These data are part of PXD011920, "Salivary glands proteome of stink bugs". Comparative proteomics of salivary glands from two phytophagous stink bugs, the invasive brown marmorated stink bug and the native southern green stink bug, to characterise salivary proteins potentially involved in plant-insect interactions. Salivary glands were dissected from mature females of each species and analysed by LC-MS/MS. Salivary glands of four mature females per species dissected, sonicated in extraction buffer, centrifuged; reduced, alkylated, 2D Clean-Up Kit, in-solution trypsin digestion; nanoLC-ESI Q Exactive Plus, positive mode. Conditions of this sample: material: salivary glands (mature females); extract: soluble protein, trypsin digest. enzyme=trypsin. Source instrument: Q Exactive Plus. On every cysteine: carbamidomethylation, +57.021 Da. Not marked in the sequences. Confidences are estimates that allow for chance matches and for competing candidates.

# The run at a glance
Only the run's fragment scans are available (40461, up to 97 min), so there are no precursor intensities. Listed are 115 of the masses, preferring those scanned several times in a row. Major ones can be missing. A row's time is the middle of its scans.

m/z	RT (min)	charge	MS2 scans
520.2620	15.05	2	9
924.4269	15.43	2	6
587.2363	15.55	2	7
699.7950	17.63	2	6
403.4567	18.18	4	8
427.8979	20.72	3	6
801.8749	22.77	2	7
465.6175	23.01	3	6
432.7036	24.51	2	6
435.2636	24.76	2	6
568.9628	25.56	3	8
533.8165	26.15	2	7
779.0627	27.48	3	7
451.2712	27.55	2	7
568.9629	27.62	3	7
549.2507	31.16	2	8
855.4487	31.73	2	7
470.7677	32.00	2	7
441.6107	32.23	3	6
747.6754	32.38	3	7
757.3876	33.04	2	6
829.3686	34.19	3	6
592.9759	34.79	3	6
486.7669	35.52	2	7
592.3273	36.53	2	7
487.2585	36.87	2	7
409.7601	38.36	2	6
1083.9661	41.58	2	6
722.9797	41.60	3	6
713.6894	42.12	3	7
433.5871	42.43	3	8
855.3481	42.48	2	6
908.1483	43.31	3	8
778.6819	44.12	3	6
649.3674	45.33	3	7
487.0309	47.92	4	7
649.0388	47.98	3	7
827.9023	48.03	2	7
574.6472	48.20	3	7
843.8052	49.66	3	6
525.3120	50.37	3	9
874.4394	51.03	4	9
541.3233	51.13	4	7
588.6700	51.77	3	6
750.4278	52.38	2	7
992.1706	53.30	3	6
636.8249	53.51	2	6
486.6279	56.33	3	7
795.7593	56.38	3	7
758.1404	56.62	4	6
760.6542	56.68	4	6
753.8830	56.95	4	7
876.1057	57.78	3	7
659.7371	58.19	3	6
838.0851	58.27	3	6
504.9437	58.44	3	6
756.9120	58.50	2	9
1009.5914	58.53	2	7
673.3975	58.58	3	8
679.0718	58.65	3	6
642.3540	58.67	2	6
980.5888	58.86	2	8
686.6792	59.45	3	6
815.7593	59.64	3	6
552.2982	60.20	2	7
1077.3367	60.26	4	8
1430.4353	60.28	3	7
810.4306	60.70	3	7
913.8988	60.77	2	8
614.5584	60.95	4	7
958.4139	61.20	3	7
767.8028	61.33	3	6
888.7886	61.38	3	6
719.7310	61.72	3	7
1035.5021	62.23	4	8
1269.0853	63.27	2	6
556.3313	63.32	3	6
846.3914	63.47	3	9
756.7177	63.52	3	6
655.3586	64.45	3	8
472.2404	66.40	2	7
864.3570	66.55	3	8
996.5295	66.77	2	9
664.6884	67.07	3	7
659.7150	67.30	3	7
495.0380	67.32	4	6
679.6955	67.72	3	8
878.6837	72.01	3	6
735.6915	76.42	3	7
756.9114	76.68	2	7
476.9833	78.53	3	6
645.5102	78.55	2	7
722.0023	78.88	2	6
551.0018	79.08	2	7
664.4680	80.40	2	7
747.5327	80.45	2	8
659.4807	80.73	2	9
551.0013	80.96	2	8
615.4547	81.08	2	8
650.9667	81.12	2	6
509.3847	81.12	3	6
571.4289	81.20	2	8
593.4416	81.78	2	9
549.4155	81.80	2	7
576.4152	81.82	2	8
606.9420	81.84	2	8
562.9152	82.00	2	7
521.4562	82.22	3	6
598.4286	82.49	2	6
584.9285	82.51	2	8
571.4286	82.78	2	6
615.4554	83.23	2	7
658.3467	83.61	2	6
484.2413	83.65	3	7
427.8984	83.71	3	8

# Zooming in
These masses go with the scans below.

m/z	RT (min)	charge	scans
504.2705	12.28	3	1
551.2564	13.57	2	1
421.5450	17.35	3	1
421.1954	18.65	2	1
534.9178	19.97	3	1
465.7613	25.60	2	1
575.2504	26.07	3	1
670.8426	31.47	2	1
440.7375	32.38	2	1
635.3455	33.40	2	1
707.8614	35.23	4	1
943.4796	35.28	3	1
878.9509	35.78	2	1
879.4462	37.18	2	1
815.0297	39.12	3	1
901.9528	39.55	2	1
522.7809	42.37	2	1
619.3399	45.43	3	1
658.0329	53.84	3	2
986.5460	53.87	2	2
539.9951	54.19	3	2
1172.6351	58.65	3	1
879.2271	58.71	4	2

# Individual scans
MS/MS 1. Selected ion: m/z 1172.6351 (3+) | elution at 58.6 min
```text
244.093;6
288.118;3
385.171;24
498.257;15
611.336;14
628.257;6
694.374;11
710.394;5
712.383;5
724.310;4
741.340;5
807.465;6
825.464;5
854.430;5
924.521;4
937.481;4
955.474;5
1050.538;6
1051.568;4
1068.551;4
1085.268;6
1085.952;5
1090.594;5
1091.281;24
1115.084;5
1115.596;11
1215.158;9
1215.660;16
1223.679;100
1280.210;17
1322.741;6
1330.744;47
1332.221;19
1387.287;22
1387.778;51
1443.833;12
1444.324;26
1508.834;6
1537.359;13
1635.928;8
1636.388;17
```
Fragment ions:
m/z 710.394: y6
m/z 1223.679: y22++
m/z 1280.210: y23++ +L
m/z 1330.744: y24++ +T
m/z 1387.287: y25++ +L
m/z 1443.833: y26++ +L
m/z 1635.928: y30++
m/z 244.093: b2 +NE
m/z 628.257: b6
m/z 741.340: b7 +L
m/z 854.430: b8 +L
m/z 955.474: b9 +T
m/z 1068.551: b10 +L
m/z 1215.158: y22-NH3++
m/z 724.310: b7-NH3
m/z 937.481: b9-H2O
m/z 1050.538: b10-H2O
m/z 1115.084: b21-NH3++
m/z 288.118: int(TGE)
m/z 385.171: int(EPTG)
m/z 498.257: int(PTGEL)
m/z 611.336: int(PTGELL)
m/z 1215.660: y22-NH3++ M+1
m/z 1387.778: y25++ M+1
m/z 1444.324: y26++ M+1
Possible sequences:
#1 NEPTGELLTLPAVFNAPIRPDVVNFVHQNIAK picked at isotope +2, toss-up

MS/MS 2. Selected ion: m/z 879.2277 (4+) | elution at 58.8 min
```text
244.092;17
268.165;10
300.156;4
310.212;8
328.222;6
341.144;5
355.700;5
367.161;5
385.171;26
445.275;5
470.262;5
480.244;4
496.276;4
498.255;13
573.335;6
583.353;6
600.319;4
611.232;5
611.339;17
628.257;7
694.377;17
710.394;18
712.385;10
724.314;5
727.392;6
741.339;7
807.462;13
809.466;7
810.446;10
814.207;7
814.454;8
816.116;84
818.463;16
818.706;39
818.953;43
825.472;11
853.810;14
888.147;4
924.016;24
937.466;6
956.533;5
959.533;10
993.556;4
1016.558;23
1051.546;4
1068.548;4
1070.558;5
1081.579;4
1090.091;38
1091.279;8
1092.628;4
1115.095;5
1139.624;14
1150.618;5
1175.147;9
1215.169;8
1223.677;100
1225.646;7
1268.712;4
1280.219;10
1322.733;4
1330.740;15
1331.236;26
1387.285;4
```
Fragment ions:
m/z 445.275: y4
m/z 573.335: y5 +Q
m/z 710.394: y6 +H
m/z 355.700: y6++
m/z 809.466: y7 +V
m/z 956.533: y8 +F
m/z 1070.558: y9 +N
m/z 1268.712: y11 +VV
m/z 818.953: y14++ +RPD
m/z 924.016: y16++ +PI
m/z 959.533: y17++ +A
m/z 1016.558: y18++ +N
m/z 1090.091: y19++ +F
m/z 1139.624: y20++ +V
m/z 1175.147: y21++ +A
m/z 1223.677: y22++ +P
m/z 816.116: y22+++
m/z 1280.219: y23++ +L
m/z 853.810: y23+++
m/z 1330.740: y24++ +T
m/z 1387.285: y25++ +L
m/z 244.092: b2 +NE
m/z 341.144: b3 +P
m/z 628.257: b6 +TGE
m/z 741.339: b7 +L
m/z 1068.548: b10 +LTL
m/z 470.262: y8-NH3++
m/z 810.446: y14-NH3++
m/z 1081.579: y19-NH3++
m/z 1215.169: y22-NH3++
m/z 611.232: b6-NH3
m/z 724.314: b7-NH3
m/z 937.466: b9-H2O
m/z 1115.095: b21-NH3++
m/z 268.165: int(PAV)
m/z 300.156: int(GEL)
m/z 310.212: int(LLT-H2O)
m/z 328.222: int(LLT)
m/z 385.171: int(EPTG)
m/z 498.255: int(PTGEL)
m/z 611.339: int(PTGELL)
m/z 1331.236: y24++ M+1
Possible sequences:
#1 NEPTGELLTLPAVFNAPIRPDVVNFVHQNIAK, near certain

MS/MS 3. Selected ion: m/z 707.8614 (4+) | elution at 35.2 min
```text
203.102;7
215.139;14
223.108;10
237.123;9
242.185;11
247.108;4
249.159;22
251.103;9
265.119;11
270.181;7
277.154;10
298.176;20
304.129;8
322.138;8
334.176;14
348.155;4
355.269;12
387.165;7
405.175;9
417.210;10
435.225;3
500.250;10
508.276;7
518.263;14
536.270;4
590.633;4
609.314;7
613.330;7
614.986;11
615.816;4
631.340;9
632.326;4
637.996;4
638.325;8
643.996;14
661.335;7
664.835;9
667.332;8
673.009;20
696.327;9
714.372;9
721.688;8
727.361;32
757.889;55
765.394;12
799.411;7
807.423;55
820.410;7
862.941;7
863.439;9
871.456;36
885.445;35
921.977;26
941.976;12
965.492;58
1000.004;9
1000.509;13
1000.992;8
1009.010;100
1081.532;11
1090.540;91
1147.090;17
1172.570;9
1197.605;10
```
Fragment ions:
m/z 696.327: y5
m/z 1172.570: y9
m/z 664.835: y10++ +R
m/z 714.372: y11++ +V
m/z 757.889: y12++ +S
m/z 807.423: y13++ +V
m/z 871.456: y14++ +Q
m/z 921.977: y15++ +T
m/z 614.986: y15+++
m/z 965.492: y16++ +S
m/z 643.996: y16+++
m/z 1009.010: y17++ +S
m/z 673.009: y17+++
m/z 1090.540: y18++ +Y
m/z 727.361: y18+++
m/z 1147.090: y19++ +L
m/z 1197.605: y20++ +T
m/z 334.176: b3 +IGY
m/z 435.225: b4 +T
m/z 536.270: b5 +T
m/z 885.445: b23+++
m/z 862.941: y14-NH3++
m/z 1000.004: y17-H2O++
m/z 1081.532: y18-H2O++
m/z 417.210: b4-H2O
m/z 518.263: b5-H2O
m/z 631.340: b6-H2O
m/z 508.276: a5
m/z 203.102: int(TT)
m/z 215.139: int(TL)
m/z 223.108: int(YS-CO)
m/z 237.123: int(YT-CO)
m/z 247.108: int(YT-H2O)
m/z 249.159: int(LY-CO)
m/z 251.103: int(YS)
m/z 265.119: int(YT)
m/z 277.154: int(LY)
m/z 304.129: int(GYT-H2O)
m/z 322.138: int(GYT)
m/z 863.439: y14-NH3++ M+1
m/z 1000.509: y17-H2O++ M+1
Possible sequences:
#1 IGYTTLYSSTQVSVRPLEHTQYER, near certain

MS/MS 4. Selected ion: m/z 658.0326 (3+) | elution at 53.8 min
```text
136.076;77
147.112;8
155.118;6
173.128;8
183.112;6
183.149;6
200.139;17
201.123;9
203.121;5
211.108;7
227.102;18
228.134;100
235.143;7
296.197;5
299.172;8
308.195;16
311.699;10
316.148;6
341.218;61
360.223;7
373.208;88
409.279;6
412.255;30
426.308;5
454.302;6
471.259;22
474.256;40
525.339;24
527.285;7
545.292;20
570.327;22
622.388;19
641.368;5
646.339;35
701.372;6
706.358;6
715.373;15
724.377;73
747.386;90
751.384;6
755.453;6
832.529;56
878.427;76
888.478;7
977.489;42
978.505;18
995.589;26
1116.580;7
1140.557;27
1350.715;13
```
Fragment ions:
m/z 147.112: y1 +K
m/z 373.208: y3 +PE
m/z 474.256: y4 +T
m/z 545.292: y5 +A
m/z 646.339: y6 +T
m/z 747.386: y7 +T
m/z 878.427: y8 +M
m/z 977.489: y9 +V
m/z 1140.557: y10 +Y
m/z 724.377: y13++ +PPL
m/z 228.134: b2 +IN
m/z 341.218: b3 +L
m/z 454.302: b4 +I
m/z 525.339: b5 +A
m/z 622.388: b6 +P
m/z 832.529: b8 +PL
m/z 995.589: b9 +Y
m/z 527.285: y5-H2O
m/z 715.373: y13-H2O++
m/z 751.384: y14-NH3++
m/z 211.108: b2-NH3
m/z 200.139: a2
m/z 426.308: a4
m/z 227.102: int(PE)
m/z 308.195: int(PPL)
m/z 412.255: int(NLIA)
m/z 471.259: int(PPLY)
m/z 570.327: int(PPLYV)
m/z 701.372: int(PPLYVM)
m/z 136.076: immonium Y
Possible sequences:
#1 INLIAPPLYVMTTATPEK, near certain

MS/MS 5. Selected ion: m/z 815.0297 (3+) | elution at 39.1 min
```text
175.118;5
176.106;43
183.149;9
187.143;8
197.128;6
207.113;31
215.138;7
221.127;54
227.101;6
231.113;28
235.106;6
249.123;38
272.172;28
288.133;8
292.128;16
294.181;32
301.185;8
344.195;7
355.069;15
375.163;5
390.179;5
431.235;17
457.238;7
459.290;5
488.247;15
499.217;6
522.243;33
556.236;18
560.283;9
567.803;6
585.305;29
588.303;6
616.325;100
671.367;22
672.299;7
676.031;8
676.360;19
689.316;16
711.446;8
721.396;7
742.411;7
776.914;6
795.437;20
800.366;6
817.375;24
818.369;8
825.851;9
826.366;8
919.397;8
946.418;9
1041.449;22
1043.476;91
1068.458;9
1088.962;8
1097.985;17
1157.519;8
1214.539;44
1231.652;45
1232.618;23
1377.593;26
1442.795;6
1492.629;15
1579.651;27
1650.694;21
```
Fragment ions:
m/z 294.181: y2 +FK
m/z 431.235: y3 +H
m/z 560.283: y4 +E
m/z 689.316: y5 +E
m/z 817.375: y6 +Q
m/z 946.418: y7 +E
m/z 1043.476: y8 +P
m/z 522.243: y8++
m/z 1157.519: y9 +N
m/z 1214.539: y10 +G
m/z 1377.593: y11 +Y
m/z 1492.629: y12 +D
m/z 1579.651: y13 +S
m/z 1650.694: y14 +A
m/z 825.851: y14++
m/z 1041.449: y18++
m/z 1097.985: y19++ +I
m/z 249.123: b2 +FT
m/z 672.299: y5-NH3
m/z 800.366: y6-NH3
m/z 1088.962: y19-H2O++
m/z 231.113: b2-H2O
m/z 344.195: b3-H2O
m/z 488.247: b5-H2O
m/z 221.127: a2
m/z 187.143: int(TI-CO)
m/z 197.128: int(TI-H2O)
m/z 215.138: int(TI)
m/z 227.101: int(PE)
m/z 288.133: int(TW)
m/z 375.163: int(STW)
Possible sequences:
#1 FTIGSTWASDYGNPEQEEHFK, near certain

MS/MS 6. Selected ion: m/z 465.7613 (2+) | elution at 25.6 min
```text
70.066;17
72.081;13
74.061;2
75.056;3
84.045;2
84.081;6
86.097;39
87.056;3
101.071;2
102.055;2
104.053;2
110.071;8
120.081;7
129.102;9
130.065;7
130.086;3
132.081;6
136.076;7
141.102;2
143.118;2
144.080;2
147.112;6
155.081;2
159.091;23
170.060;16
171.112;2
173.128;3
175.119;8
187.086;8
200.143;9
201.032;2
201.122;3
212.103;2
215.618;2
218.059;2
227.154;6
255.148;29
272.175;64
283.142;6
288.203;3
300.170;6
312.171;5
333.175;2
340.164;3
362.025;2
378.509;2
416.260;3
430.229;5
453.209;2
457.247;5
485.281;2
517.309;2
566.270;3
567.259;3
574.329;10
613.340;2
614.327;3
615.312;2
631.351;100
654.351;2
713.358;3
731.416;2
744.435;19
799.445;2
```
Fragment ions:
m/z 175.119: y1 +R
m/z 288.203: y2 +L
m/z 416.260: y3 +Q
m/z 517.309: y4 +T
m/z 574.329: y5 +G
m/z 631.351: y6 +G
m/z 744.435: y7 +I
m/z 300.170: b2 +WI
m/z 613.340: y6-H2O
m/z 614.327: y6-NH3
m/z 272.175: a2
m/z 457.247: parent-NH3++
m/z 143.118: int(IG-CO)
m/z 171.112: int(IG)
m/z 74.061: immonium T
m/z 84.045: immonium Q-NH3
m/z 86.097: immonium L/I
m/z 101.071: immonium Q
m/z 159.091: immonium W
Possible sequences:
#1 WIGGTQLR, near certain

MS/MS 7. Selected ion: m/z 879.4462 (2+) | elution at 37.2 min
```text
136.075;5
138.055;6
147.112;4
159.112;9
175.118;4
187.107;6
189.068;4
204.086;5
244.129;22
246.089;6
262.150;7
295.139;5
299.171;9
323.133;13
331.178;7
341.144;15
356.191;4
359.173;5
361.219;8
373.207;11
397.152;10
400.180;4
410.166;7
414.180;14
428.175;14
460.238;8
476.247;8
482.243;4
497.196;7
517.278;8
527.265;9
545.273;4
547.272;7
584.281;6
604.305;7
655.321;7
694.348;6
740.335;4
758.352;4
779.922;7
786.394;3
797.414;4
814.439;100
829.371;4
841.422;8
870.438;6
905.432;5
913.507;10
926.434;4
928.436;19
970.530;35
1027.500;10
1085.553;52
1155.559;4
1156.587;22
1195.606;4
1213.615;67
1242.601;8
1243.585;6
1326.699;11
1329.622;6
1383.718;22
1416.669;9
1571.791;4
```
Fragment ions:
m/z 175.118: y1 +R
m/z 262.150: y2 +S
m/z 361.219: y3 +V
m/z 476.247: y4 +D
m/z 604.305: y5 +Q
m/z 814.439: y7 +PL
m/z 913.507: y8 +V
m/z 970.530: y9 +G
m/z 1085.553: y10 +N[Deamidated]
m/z 1156.587: y11 +A
m/z 1213.615: y12 +G
m/z 1326.699: y13 +L
m/z 1383.718: y14 +G
m/z 1571.791: y16 +GM
m/z 786.394: y16++
m/z 187.107: b2 +SV
m/z 244.129: b3 +G
m/z 545.273: b6 +MGL
m/z 797.414: y7-NH3
m/z 1195.606: y12-H2O
m/z 414.180: b5-H2O
m/z 527.265: b6-H2O
m/z 584.281: b7-H2O
m/z 655.321: b8-H2O
m/z 926.434: b11-H2O
m/z 159.112: a2
m/z 517.278: a6
m/z 870.438: parent-H2O++
m/z 189.068: int(GM)
m/z 246.089: int(GMG)
m/z 299.171: int(GLGA)
m/z 359.173: int(GMGL)
Possible sequences:
#1 SVGMGLGAN[Deamidated]GVPLQDVSR, near certain

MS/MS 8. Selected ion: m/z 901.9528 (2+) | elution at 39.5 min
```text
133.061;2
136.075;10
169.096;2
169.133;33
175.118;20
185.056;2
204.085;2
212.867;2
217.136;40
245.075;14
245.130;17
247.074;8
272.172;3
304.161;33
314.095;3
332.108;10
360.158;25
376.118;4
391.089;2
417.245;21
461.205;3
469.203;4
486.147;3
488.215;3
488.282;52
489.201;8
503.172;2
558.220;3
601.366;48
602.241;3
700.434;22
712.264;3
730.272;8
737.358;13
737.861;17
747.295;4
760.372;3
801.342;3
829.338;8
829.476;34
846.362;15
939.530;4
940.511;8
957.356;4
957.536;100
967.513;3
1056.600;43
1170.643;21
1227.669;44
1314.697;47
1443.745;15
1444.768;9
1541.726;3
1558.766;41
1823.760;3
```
Fragment ions:
m/z 175.118: y1 +R
m/z 304.161: y2 +E
m/z 417.245: y3 +I
m/z 488.282: y4 +A
m/z 601.366: y5 +L
m/z 700.434: y6 +V
m/z 829.476: y7 +E
m/z 957.536: y8 +Q
m/z 1056.600: y9 +V
m/z 1170.643: y10 +N
m/z 1227.669: y11 +G
m/z 1314.697: y12 +S
m/z 1443.745: y13 +E
m/z 1558.766: y14 +D
m/z 245.130: b2 +LM
m/z 360.158: b3 +D
m/z 489.201: b4 +E
m/z 747.295: b7 +SGN
m/z 846.362: b8 +V
m/z 939.530: y8-H2O
m/z 940.511: y8-NH3
m/z 558.220: b5-H2O
m/z 730.272: b7-NH3
m/z 829.338: b8-NH3
m/z 217.136: a2
m/z 461.205: a4
m/z 245.075: int(DE)
m/z 247.074: int(MD)
m/z 314.095: int(DES-H2O)
m/z 332.108: int(DES)
m/z 376.118: int(MDE)
Possible sequences:
#1 LMDESGNVQEVLAIER, near certain

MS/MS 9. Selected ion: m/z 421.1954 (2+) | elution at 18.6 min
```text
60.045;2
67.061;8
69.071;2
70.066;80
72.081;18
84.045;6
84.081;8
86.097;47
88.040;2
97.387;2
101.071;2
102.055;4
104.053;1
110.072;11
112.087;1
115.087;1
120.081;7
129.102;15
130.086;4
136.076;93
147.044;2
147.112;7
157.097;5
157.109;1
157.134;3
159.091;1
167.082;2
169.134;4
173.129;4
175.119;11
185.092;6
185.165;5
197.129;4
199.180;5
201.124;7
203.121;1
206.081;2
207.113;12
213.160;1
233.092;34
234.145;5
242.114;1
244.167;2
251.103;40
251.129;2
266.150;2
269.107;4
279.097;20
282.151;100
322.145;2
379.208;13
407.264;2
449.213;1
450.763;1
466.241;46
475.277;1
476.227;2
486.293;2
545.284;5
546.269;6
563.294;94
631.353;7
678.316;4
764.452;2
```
Fragment ions:
m/z 175.119: y1 +R
m/z 379.208: y3 +GF
m/z 466.241: y4 +S
m/z 563.294: y5 +P
m/z 282.151: y5++
m/z 678.316: y6 +D
m/z 279.097: b2 +YD
m/z 157.109: y1-H2O
m/z 449.213: y4-NH3
m/z 545.284: y5-H2O
m/z 546.269: y5-NH3
m/z 251.103: a2
m/z 157.097: int(PS-CO)
m/z 167.082: int(PS-H2O)
m/z 185.092: int(PS)
m/z 242.114: int(PSG)
m/z 60.045: immonium S
m/z 70.066: immonium P
m/z 88.040: immonium D
m/z 112.087: immonium R-NH3
m/z 120.081: immonium F
m/z 136.076: immonium Y
Possible sequences:
#1 YDPSGFR, very likely

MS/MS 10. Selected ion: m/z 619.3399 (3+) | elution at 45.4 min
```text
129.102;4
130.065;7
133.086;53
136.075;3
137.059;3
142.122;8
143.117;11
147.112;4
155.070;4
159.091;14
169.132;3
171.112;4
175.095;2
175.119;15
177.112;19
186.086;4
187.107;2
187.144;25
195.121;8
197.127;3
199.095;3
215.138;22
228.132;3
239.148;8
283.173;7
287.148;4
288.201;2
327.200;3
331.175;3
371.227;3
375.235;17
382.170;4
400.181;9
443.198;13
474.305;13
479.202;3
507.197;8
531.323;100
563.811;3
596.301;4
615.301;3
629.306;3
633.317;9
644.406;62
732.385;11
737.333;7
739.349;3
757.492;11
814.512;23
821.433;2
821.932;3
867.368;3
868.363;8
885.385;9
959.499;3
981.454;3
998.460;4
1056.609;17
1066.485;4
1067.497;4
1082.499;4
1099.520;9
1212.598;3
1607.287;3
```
Fragment ions:
m/z 175.119: y1 +R
m/z 288.201: y2 +I
m/z 375.235: y3 +S
m/z 474.305: y4 +V
m/z 531.323: y5 +G
m/z 644.406: y6 +L
m/z 757.492: y7 +L
m/z 814.512: y8 +G
m/z 1056.609: y11 +GGQ
m/z 821.433: y16++
m/z 215.138: b2 +IT
m/z 1099.520: b11
m/z 1212.598: b12 +L
m/z 197.127: b2-H2O
m/z 596.301: b6-H2O
m/z 1082.499: b11-NH3
m/z 187.144: a2
m/z 143.117: int(GL-CO)
m/z 171.112: int(GL)
m/z 186.086: int(GQ)
m/z 187.107: int(VS)
m/z 400.181: int(TPSN)
m/z 159.091: immonium W
m/z 821.932: y16++ M+1
Possible sequences:
#1 ITPSNTWGGQGLLGVSIR, near certain

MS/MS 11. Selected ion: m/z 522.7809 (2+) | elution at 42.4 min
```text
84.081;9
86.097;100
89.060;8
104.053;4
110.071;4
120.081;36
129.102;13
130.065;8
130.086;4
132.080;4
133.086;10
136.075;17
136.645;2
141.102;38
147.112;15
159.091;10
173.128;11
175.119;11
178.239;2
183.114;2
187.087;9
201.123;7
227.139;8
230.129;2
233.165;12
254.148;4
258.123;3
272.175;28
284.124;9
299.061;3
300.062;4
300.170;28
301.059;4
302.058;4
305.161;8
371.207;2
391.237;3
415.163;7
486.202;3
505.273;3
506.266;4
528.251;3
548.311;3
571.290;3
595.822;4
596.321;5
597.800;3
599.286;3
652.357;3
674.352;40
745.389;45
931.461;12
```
Fragment ions:
m/z 147.112: y1 +K
m/z 391.237: y3 +ML
m/z 506.266: y4 +D
m/z 674.352: y6 +PA
m/z 745.389: y7 +A
m/z 931.461: y8 +W
m/z 300.170: b2 +IW
m/z 371.207: b3 +A
m/z 129.102: y1-H2O
m/z 130.086: y1-NH3
m/z 272.175: a2
m/z 230.129: int(WA-CO)
m/z 258.123: int(WA)
m/z 284.124: int(PAD)
m/z 415.163: int(PADM)
m/z 528.251: int(PADML)
m/z 84.081: immonium K-NH3
m/z 86.097: immonium L/I
m/z 104.053: immonium M
m/z 159.091: immonium W
Possible sequences:
#1 IWAPADMLK, very likely

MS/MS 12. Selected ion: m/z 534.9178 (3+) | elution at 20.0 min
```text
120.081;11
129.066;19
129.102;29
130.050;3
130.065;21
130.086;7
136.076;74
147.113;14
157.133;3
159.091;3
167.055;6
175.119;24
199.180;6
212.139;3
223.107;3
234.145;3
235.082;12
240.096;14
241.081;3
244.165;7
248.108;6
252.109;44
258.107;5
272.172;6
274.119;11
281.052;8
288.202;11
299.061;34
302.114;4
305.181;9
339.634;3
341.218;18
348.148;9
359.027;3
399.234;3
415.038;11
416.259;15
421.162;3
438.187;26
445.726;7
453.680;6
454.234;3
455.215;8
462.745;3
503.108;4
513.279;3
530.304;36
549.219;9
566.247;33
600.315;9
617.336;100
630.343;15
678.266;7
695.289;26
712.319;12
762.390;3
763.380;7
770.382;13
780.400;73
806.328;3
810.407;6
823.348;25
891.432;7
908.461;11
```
Fragment ions:
m/z 175.119: y1 +R
m/z 288.202: y2 +I
m/z 416.259: y3 +Q
m/z 530.304: y4 +N
m/z 617.336: y5 +S
m/z 780.400: y6 +Y
m/z 908.461: y7 +Q
m/z 252.109: b2 +NH
m/z 438.187: b3 +W
m/z 566.247: b4 +Q
m/z 695.289: b5 +E
m/z 348.148: b5++
m/z 823.348: b6 +Q
m/z 399.234: y3-NH3
m/z 513.279: y4-NH3
m/z 600.315: y5-NH3
m/z 762.390: y6-H2O
m/z 763.380: y6-NH3
m/z 891.432: y7-NH3
m/z 445.726: y7-H2O++
m/z 235.082: b2-NH3
m/z 421.162: b3-NH3
m/z 549.219: b4-NH3
m/z 678.266: b5-NH3
m/z 339.634: b5-NH3++
m/z 806.328: b6-NH3
m/z 240.096: int(QE-H2O)
m/z 258.107: int(QE)
m/z 136.076: immonium Y
m/z 159.091: immonium W
Possible sequences:
#1 NHWQEQYSNQIR, near certain

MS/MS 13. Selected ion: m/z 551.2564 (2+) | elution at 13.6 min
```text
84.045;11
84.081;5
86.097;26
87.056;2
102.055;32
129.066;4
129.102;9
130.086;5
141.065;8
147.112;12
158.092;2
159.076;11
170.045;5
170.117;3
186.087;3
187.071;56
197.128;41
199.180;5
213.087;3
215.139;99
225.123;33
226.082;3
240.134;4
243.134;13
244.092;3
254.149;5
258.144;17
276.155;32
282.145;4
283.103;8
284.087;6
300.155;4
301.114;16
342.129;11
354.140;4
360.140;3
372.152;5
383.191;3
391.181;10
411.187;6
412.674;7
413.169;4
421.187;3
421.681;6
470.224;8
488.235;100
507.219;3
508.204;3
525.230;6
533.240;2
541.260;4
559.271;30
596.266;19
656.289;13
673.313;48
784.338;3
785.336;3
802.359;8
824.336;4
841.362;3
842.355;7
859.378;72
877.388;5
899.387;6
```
Fragment ions:
m/z 147.112: y1 +K
m/z 276.155: y2 +E
m/z 391.181: y3 +D
m/z 488.235: y4 +P
m/z 559.271: y5 +A
m/z 673.313: y6 +N
m/z 802.359: y7 +E
m/z 859.378: y8 +G
m/z 243.134: b2 +EL
m/z 300.155: b3 +G
m/z 129.102: y1-H2O
m/z 130.086: y1-NH3
m/z 258.144: y2-H2O
m/z 470.224: y4-H2O
m/z 541.260: y5-H2O
m/z 656.289: y6-NH3
m/z 785.336: y7-NH3
m/z 841.362: y8-H2O
m/z 842.355: y8-NH3
m/z 421.187: y8-H2O++
m/z 421.681: y8-NH3++
m/z 225.123: b2-H2O
m/z 282.145: b3-H2O
m/z 411.187: b4-H2O
m/z 525.230: b5-H2O
m/z 596.266: b6-H2O
m/z 102.055: a1
m/z 215.139: a2
m/z 158.092: int(NA-CO)
m/z 159.076: int(GE-CO)
m/z 186.087: int(NA)
m/z 187.071: int(GE)
m/z 213.087: int(PD)
m/z 226.082: int(EN-H2O)
m/z 244.092: int(EN)
m/z 283.103: int(GEN-H2O)
m/z 301.114: int(GEN)
m/z 342.129: int(PDE)
m/z 372.152: int(GENA)
m/z 413.169: int(APDE)
m/z 84.045: immonium E-H2O
m/z 84.081: immonium K-NH3
m/z 86.097: immonium L/I
m/z 87.056: immonium N
Possible sequences:
#1 ELGENAPDEK, near certain

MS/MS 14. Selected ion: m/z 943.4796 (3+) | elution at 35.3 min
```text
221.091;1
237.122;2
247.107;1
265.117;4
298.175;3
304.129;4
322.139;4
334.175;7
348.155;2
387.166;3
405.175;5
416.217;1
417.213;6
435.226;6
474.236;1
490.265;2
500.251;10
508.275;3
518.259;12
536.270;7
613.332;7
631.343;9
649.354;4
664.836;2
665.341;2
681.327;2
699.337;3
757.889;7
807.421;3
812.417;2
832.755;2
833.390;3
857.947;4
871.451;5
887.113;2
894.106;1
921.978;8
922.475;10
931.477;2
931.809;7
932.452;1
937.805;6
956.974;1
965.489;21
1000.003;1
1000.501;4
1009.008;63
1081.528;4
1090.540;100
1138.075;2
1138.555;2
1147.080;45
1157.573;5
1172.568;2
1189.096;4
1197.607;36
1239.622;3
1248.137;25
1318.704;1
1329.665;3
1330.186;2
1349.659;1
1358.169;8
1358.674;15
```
The same neutral mass as scan 3, at another charge and at about the same time. Shared peaks include scan 3's y13++, y14++, y15++, y16++, y17++, y18++, y19++ and y20++.
Fragment ions:
m/z 833.390: y6
m/z 1172.568: y9 +PLE
m/z 664.836: y10++ +R
m/z 757.889: y12++ +SV
m/z 807.421: y13++ +V
m/z 871.451: y14++ +Q
m/z 921.978: y15++ +T
m/z 965.489: y16++ +S
m/z 1009.008: y17++ +S
m/z 1090.540: y18++ +Y
m/z 1147.080: y19++ +L
m/z 1197.607: y20++ +T
m/z 1248.137: y21++ +T
m/z 1329.665: y22++ +Y
m/z 1358.169: y23++ +G
m/z 334.175: b3 +IGY
m/z 435.226: b4 +T
m/z 536.270: b5 +T
m/z 649.354: b6 +L
m/z 812.417: b7 +Y
m/z 956.974: y16-NH3++
m/z 1000.003: y17-H2O++
m/z 1000.501: y17-NH3++
m/z 1081.528: y18-H2O++
m/z 1138.075: y19-H2O++
m/z 1189.096: y20-NH3++
m/z 1239.622: y21-NH3++
m/z 1349.659: y23-NH3++
m/z 417.213: b4-H2O
m/z 518.259: b5-H2O
m/z 631.343: b6-H2O
m/z 508.275: a5
m/z 937.805: parent-NH3+++
m/z 221.091: int(GY)
m/z 237.122: int(YT-CO)
m/z 247.107: int(YT-H2O)
m/z 265.117: int(YT)
m/z 304.129: int(GYT-H2O)
m/z 322.139: int(GYT)
m/z 665.341: y10++ M+1
m/z 922.475: y15++ M+1
m/z 1358.674: y23++ M+1
Possible sequences:
#1 IGYTTLYSSTQVSVRPLEHTQYER, near certain

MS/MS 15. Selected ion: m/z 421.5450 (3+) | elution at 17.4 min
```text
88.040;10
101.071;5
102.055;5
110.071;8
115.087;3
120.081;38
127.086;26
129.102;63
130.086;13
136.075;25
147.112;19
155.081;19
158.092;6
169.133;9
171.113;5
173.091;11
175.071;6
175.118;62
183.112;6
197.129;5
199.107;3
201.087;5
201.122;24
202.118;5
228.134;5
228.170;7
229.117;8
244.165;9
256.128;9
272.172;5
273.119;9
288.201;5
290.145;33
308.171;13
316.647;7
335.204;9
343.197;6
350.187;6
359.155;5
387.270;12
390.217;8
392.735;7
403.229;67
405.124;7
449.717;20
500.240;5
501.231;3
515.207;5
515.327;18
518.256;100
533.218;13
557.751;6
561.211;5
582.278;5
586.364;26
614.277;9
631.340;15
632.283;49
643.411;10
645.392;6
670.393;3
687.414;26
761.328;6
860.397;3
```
Fragment ions:
m/z 175.118: y1 +R
m/z 290.145: y2 +D
m/z 403.229: y3 +L
m/z 202.118: y3++
m/z 518.256: y4 +D
m/z 631.340: y5 +L
m/z 582.278: y10++
m/z 228.170: b2 +VK
m/z 343.197: b3 +D
m/z 632.283: b6 +SSD
m/z 316.647: b6++
m/z 860.397: b8 +LD
m/z 158.092: y1-NH3
m/z 273.119: y2-NH3
m/z 501.231: y4-NH3
m/z 614.277: b6-H2O
m/z 175.071: int(SS)
m/z 201.122: int(DL-CO)
m/z 229.117: int(DL)
m/z 405.124: int(DSSD)
m/z 88.040: immonium D
Possible sequences:
#1 VKDSSDLDLDR, near certain

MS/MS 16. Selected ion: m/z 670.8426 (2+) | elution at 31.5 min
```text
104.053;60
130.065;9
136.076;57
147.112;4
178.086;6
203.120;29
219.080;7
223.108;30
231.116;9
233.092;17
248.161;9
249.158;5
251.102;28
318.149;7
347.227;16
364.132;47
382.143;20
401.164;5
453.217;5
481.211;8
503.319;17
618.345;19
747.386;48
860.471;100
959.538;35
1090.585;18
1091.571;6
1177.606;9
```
Fragment ions: no assignments
Possible sequences: no confident match

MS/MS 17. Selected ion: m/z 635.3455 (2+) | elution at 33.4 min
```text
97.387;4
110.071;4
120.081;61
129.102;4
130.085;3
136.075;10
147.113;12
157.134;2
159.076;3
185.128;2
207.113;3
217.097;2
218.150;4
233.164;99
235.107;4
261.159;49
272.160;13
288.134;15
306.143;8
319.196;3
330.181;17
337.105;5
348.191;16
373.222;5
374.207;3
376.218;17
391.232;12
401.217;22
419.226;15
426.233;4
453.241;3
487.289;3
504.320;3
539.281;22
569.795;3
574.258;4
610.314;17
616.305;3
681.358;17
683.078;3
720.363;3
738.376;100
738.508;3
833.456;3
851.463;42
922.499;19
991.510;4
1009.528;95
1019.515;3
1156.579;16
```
Fragment ions:
m/z 147.113: y1 +K
m/z 218.150: y2 +A
m/z 319.196: y3 +T
m/z 376.218: y4 +G
m/z 539.281: y5 +Y
m/z 610.314: y6 +A
m/z 681.358: y7 +A
m/z 738.376: y8 +G
m/z 851.463: y9 +L
m/z 426.233: y9++
m/z 922.499: y10 +A
m/z 1009.528: y11 +S
m/z 261.159: b2 +IF
m/z 348.191: b3 +S
m/z 419.226: b4 +A
m/z 129.102: y1-H2O
m/z 130.085: y1-NH3
m/z 720.363: y8-H2O
m/z 833.456: y9-H2O
m/z 453.241: y10-NH3++
m/z 991.510: y11-H2O
m/z 569.795: y12-H2O++
m/z 330.181: b3-H2O
m/z 401.217: b4-H2O
m/z 233.164: a2
m/z 391.232: a4
m/z 157.134: int(AL-CO)
m/z 159.076: int(SA)
m/z 185.128: int(AL)
m/z 207.113: int(FS-CO)
m/z 217.097: int(FS-H2O)
m/z 235.107: int(FS)
m/z 272.160: int(SAL)
m/z 288.134: int(FSA-H2O)
m/z 306.143: int(FSA)
m/z 120.081: immonium F
m/z 136.075: immonium Y
Possible sequences:
#1 IFSALGAAYGTAK, near certain

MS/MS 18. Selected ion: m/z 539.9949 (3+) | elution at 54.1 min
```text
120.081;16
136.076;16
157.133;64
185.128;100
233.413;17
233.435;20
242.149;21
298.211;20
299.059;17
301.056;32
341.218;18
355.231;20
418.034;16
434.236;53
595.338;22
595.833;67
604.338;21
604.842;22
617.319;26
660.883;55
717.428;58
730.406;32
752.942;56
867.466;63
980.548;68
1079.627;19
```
Fragment ions:
m/z 617.319: y5
m/z 730.406: y6 +L
m/z 867.466: y7 +H
m/z 434.236: y7++
m/z 980.548: y8 +L
m/z 604.338: y10++ +QV
m/z 660.883: y11++ +L
m/z 717.428: y12++ +L
m/z 752.942: y13++ +A
m/z 185.128: b2 +IA
m/z 298.211: b3 +L
m/z 595.338: y10-H2O++
m/z 595.833: y10-NH3++
m/z 157.133: a2
m/z 242.149: int(LQ)
m/z 341.218: int(LQV)
m/z 355.231: int(LLQ)
m/z 604.842: y10++ M+1
Possible sequences:
#1 IALLQVLHLEALER, near certain

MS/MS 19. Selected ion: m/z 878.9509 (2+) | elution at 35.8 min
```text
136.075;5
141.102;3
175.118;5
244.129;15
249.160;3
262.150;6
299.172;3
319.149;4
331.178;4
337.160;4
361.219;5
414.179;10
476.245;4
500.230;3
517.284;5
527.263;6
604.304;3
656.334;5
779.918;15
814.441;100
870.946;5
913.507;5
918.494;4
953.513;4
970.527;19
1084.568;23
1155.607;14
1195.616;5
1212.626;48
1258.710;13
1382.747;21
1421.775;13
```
Compared with scan 7, this peptide measures about 0.99 Da lighter. The peaks in common include scan 7's y1, y2, y3, y4, y5, y7, y8 and y9. Shifted by that mass: that scan's y10 to 1084.568, y11 to 1155.607, y12 to 1212.626, y14 to 1382.747.
Fragment ions:
m/z 175.118: y1 +R
m/z 262.150: y2 +S
m/z 361.219: y3 +V
m/z 476.245: y4 +D
m/z 604.304: y5 +Q
m/z 814.441: y7 +PL
m/z 913.507: y8 +V
m/z 970.527: y9 +G
m/z 1084.568: y10 +N
m/z 1155.607: y11 +A
m/z 1212.626: y12 +G
m/z 1382.747: y14 +GL
m/z 244.129: b3 +SVG
m/z 414.179: b5-H2O
m/z 527.263: b6-H2O
m/z 299.172: int(GLGA)
Possible sequences:
#1 SVGMGLGANGVPLQDVSR, near certain

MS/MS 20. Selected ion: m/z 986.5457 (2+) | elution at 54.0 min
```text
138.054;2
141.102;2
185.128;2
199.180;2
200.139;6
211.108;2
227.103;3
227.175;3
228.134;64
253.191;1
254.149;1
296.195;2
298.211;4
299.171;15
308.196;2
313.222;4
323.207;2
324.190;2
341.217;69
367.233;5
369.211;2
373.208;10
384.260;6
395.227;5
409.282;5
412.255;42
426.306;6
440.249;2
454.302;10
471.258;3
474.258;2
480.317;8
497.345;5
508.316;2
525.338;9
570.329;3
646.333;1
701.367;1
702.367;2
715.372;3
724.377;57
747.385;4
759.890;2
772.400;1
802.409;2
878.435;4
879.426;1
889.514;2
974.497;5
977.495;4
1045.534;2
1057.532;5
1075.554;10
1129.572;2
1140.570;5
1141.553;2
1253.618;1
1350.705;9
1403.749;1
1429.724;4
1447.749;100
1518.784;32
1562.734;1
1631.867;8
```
The same neutral mass as scan 4, at another charge and at about the same time. The peaks in common include scan 4's b5, y3, y4, y6, y7, y8, y9 and y13++.
Fragment ions:
m/z 373.208: y3 +PEK
m/z 474.258: y4 +T
m/z 646.333: y6 +TA
m/z 747.385: y7 +T
m/z 878.435: y8 +M
m/z 977.495: y9 +V
m/z 1350.705: y12 +PLY
m/z 1447.749: y13 +P
m/z 724.377: y13++
m/z 1518.784: y14 +A
m/z 759.890: y14++
m/z 1631.867: y15 +I
m/z 228.134: b2 +IN
m/z 341.217: b3 +L
m/z 454.302: b4 +I
m/z 525.338: b5 +A
m/z 1429.724: y13-H2O
m/z 715.372: y13-H2O++
m/z 211.108: b2-NH3
m/z 323.207: b3-H2O
m/z 324.190: b3-NH3
m/z 508.316: b5-NH3
m/z 200.139: a2
m/z 313.222: a3
m/z 426.306: a4
m/z 497.345: a5
m/z 185.128: int(IA)
m/z 199.180: int(LI-CO)
m/z 227.103: int(PE)
m/z 227.175: int(LI)
m/z 298.211: int(LIA)
m/z 308.196: int(PPL)
m/z 412.255: int(NLIA)
m/z 471.258: int(PPLY)
m/z 570.329: int(PPLYV)
m/z 701.367: int(PPLYVM)
Possible sequences:
#1 INLIAPPLYVMTTATPEK, near certain

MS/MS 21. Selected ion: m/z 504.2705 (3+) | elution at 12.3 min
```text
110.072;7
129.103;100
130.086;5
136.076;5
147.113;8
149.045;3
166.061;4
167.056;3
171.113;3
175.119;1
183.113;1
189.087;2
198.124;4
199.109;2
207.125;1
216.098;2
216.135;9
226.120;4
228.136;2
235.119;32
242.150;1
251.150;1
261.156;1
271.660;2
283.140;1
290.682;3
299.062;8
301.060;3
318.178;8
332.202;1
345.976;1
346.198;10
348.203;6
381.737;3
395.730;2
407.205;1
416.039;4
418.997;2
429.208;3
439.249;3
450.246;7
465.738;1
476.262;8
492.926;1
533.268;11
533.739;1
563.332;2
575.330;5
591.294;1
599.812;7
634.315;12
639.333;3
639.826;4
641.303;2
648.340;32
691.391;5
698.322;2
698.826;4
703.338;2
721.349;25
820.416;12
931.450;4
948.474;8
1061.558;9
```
Fragment ions:
m/z 147.113: y1 +K
m/z 261.156: y2 +N
m/z 318.178: y3 +G
m/z 533.268: y5 +SQ
m/z 634.315: y6 +T
m/z 721.349: y7 +S
m/z 820.416: y8 +V
m/z 948.474: y9 +Q
m/z 1061.558: y10 +I
m/z 599.812: y11++ +H
m/z 648.340: y12++ +P
m/z 216.135: b2 +SK
m/z 450.246: b4 +PH
m/z 563.332: b5 +I
m/z 691.391: b6 +Q
m/z 346.198: b6++
m/z 395.730: b7++ +V
m/z 439.249: b8++ +S
m/z 129.103: y1-H2O
m/z 130.086: y1-NH3
m/z 429.208: y4-NH3
m/z 703.338: y7-H2O
m/z 931.450: y9-NH3
m/z 465.738: y9-H2O++
m/z 591.294: y11-NH3++
m/z 639.333: y12-H2O++
m/z 639.826: y12-NH3++
m/z 198.124: b2-H2O
m/z 199.109: b2-NH3
m/z 189.087: int(ST)
m/z 207.125: int(PH-CO)
m/z 216.098: int(SQ)
m/z 228.136: int(QV)
m/z 235.119: int(PH)
m/z 242.150: int(IQ)
m/z 251.150: int(HI)
m/z 348.203: int(PHI)
m/z 476.262: int(PHIQ)
m/z 575.330: int(PHIQV)
m/z 110.072: immonium H
Possible sequences:
#1 SKPHIQVSTSQGNK, near certain

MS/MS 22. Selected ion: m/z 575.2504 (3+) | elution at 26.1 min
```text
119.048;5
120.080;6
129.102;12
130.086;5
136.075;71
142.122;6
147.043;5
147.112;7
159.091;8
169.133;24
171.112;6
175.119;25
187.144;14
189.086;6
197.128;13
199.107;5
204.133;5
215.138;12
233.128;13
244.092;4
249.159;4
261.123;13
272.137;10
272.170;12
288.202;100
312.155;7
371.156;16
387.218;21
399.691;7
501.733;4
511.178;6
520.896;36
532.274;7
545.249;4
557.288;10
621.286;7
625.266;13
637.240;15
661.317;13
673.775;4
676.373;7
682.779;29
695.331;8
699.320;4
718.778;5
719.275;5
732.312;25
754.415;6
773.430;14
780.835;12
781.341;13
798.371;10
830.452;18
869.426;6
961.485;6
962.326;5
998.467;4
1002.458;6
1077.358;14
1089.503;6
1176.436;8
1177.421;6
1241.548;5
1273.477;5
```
Fragment ions:
m/z 175.119: y1 +R
m/z 288.202: y2 +I
m/z 532.274: y4 +ED
m/z 661.317: y5 +E
m/z 798.371: y6 +H
m/z 399.691: y6++
m/z 1002.458: y8 +GF
m/z 501.733: y8++
m/z 1089.503: y9 +S
m/z 545.249: y9++
m/z 625.266: y10++ +C
m/z 682.779: y11++ +D
m/z 732.312: y12++ +V
m/z 780.835: y13++ +P
m/z 520.896: y13+++
m/z 261.123: b2 +YP
m/z 718.778: b12++
m/z 781.341: y6-NH3
m/z 673.775: y11-H2O++
m/z 233.128: a2
m/z 169.133: int(PV-CO)
m/z 197.128: int(PV)
m/z 312.155: int(PVD)
m/z 511.178: int(HEED)
m/z 120.080: immonium F
m/z 136.075: immonium Y
m/z 719.275: b12++ M+1
Possible sequences:
#1 YPVDCSGFHEEDIR, near certain

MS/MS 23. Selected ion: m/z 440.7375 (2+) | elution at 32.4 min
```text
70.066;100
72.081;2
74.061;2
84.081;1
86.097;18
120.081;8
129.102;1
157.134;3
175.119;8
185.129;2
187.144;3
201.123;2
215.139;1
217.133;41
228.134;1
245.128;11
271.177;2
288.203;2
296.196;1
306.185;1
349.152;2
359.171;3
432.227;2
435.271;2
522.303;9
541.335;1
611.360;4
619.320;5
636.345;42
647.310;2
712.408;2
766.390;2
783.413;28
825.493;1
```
Fragment ions:
m/z 175.119: y1 +R
m/z 288.203: y2 +L
m/z 435.271: y3 +F
m/z 522.303: y4 +S
m/z 636.345: y5 +N
m/z 245.128: b2 +MI
m/z 359.171: b3 +N
m/z 271.177: y2-NH3
m/z 619.320: y5-NH3
m/z 432.227: parent-NH3++
m/z 228.134: int(IN)
m/z 349.152: int(NSF)
m/z 86.097: immonium L/I
m/z 120.081: immonium F
Possible sequences:
#1 MINSFLR, very likely

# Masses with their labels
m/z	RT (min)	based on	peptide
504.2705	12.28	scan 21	SKPHIQVSTSQGNK
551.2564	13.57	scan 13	ELGENAPDEK
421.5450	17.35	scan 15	VKDSSDLDLDR
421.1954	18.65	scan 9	YDPSGFR
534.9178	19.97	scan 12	NHWQEQYSNQIR
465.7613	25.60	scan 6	WIGGTQLR
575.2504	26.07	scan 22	YPVDCSGFHEEDIR
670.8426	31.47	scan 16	unlabelled
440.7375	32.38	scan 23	MINSFLR
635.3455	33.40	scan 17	IFSALGAAYGTAK
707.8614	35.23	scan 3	IGYTTLYSSTQVSVRPLEHTQYER
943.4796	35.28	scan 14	IGYTTLYSSTQVSVRPLEHTQYER
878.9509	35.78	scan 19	SVGMGLGANGVPLQDVSR
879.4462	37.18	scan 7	SVGMGLGAN[Deamidated]GVPLQDVSR
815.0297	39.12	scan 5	FTIGSTWASDYGNPEQEEHFK
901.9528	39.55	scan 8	LMDESGNVQEVLAIER
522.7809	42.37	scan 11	IWAPADMLK
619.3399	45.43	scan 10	ITPSNTWGGQGLLGVSIR
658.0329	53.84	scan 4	INLIAPPLYVMTTATPEK
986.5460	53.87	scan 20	INLIAPPLYVMTTATPEK
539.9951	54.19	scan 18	IALLQVLHLEALER
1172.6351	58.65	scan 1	NEPTGELLTLPAVFNAPIRPDVVNFVHQNIAK picked at isotope +2 (uncertain)
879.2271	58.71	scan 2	NEPTGELLTLPAVFNAPIRPDVVNFVHQNIAK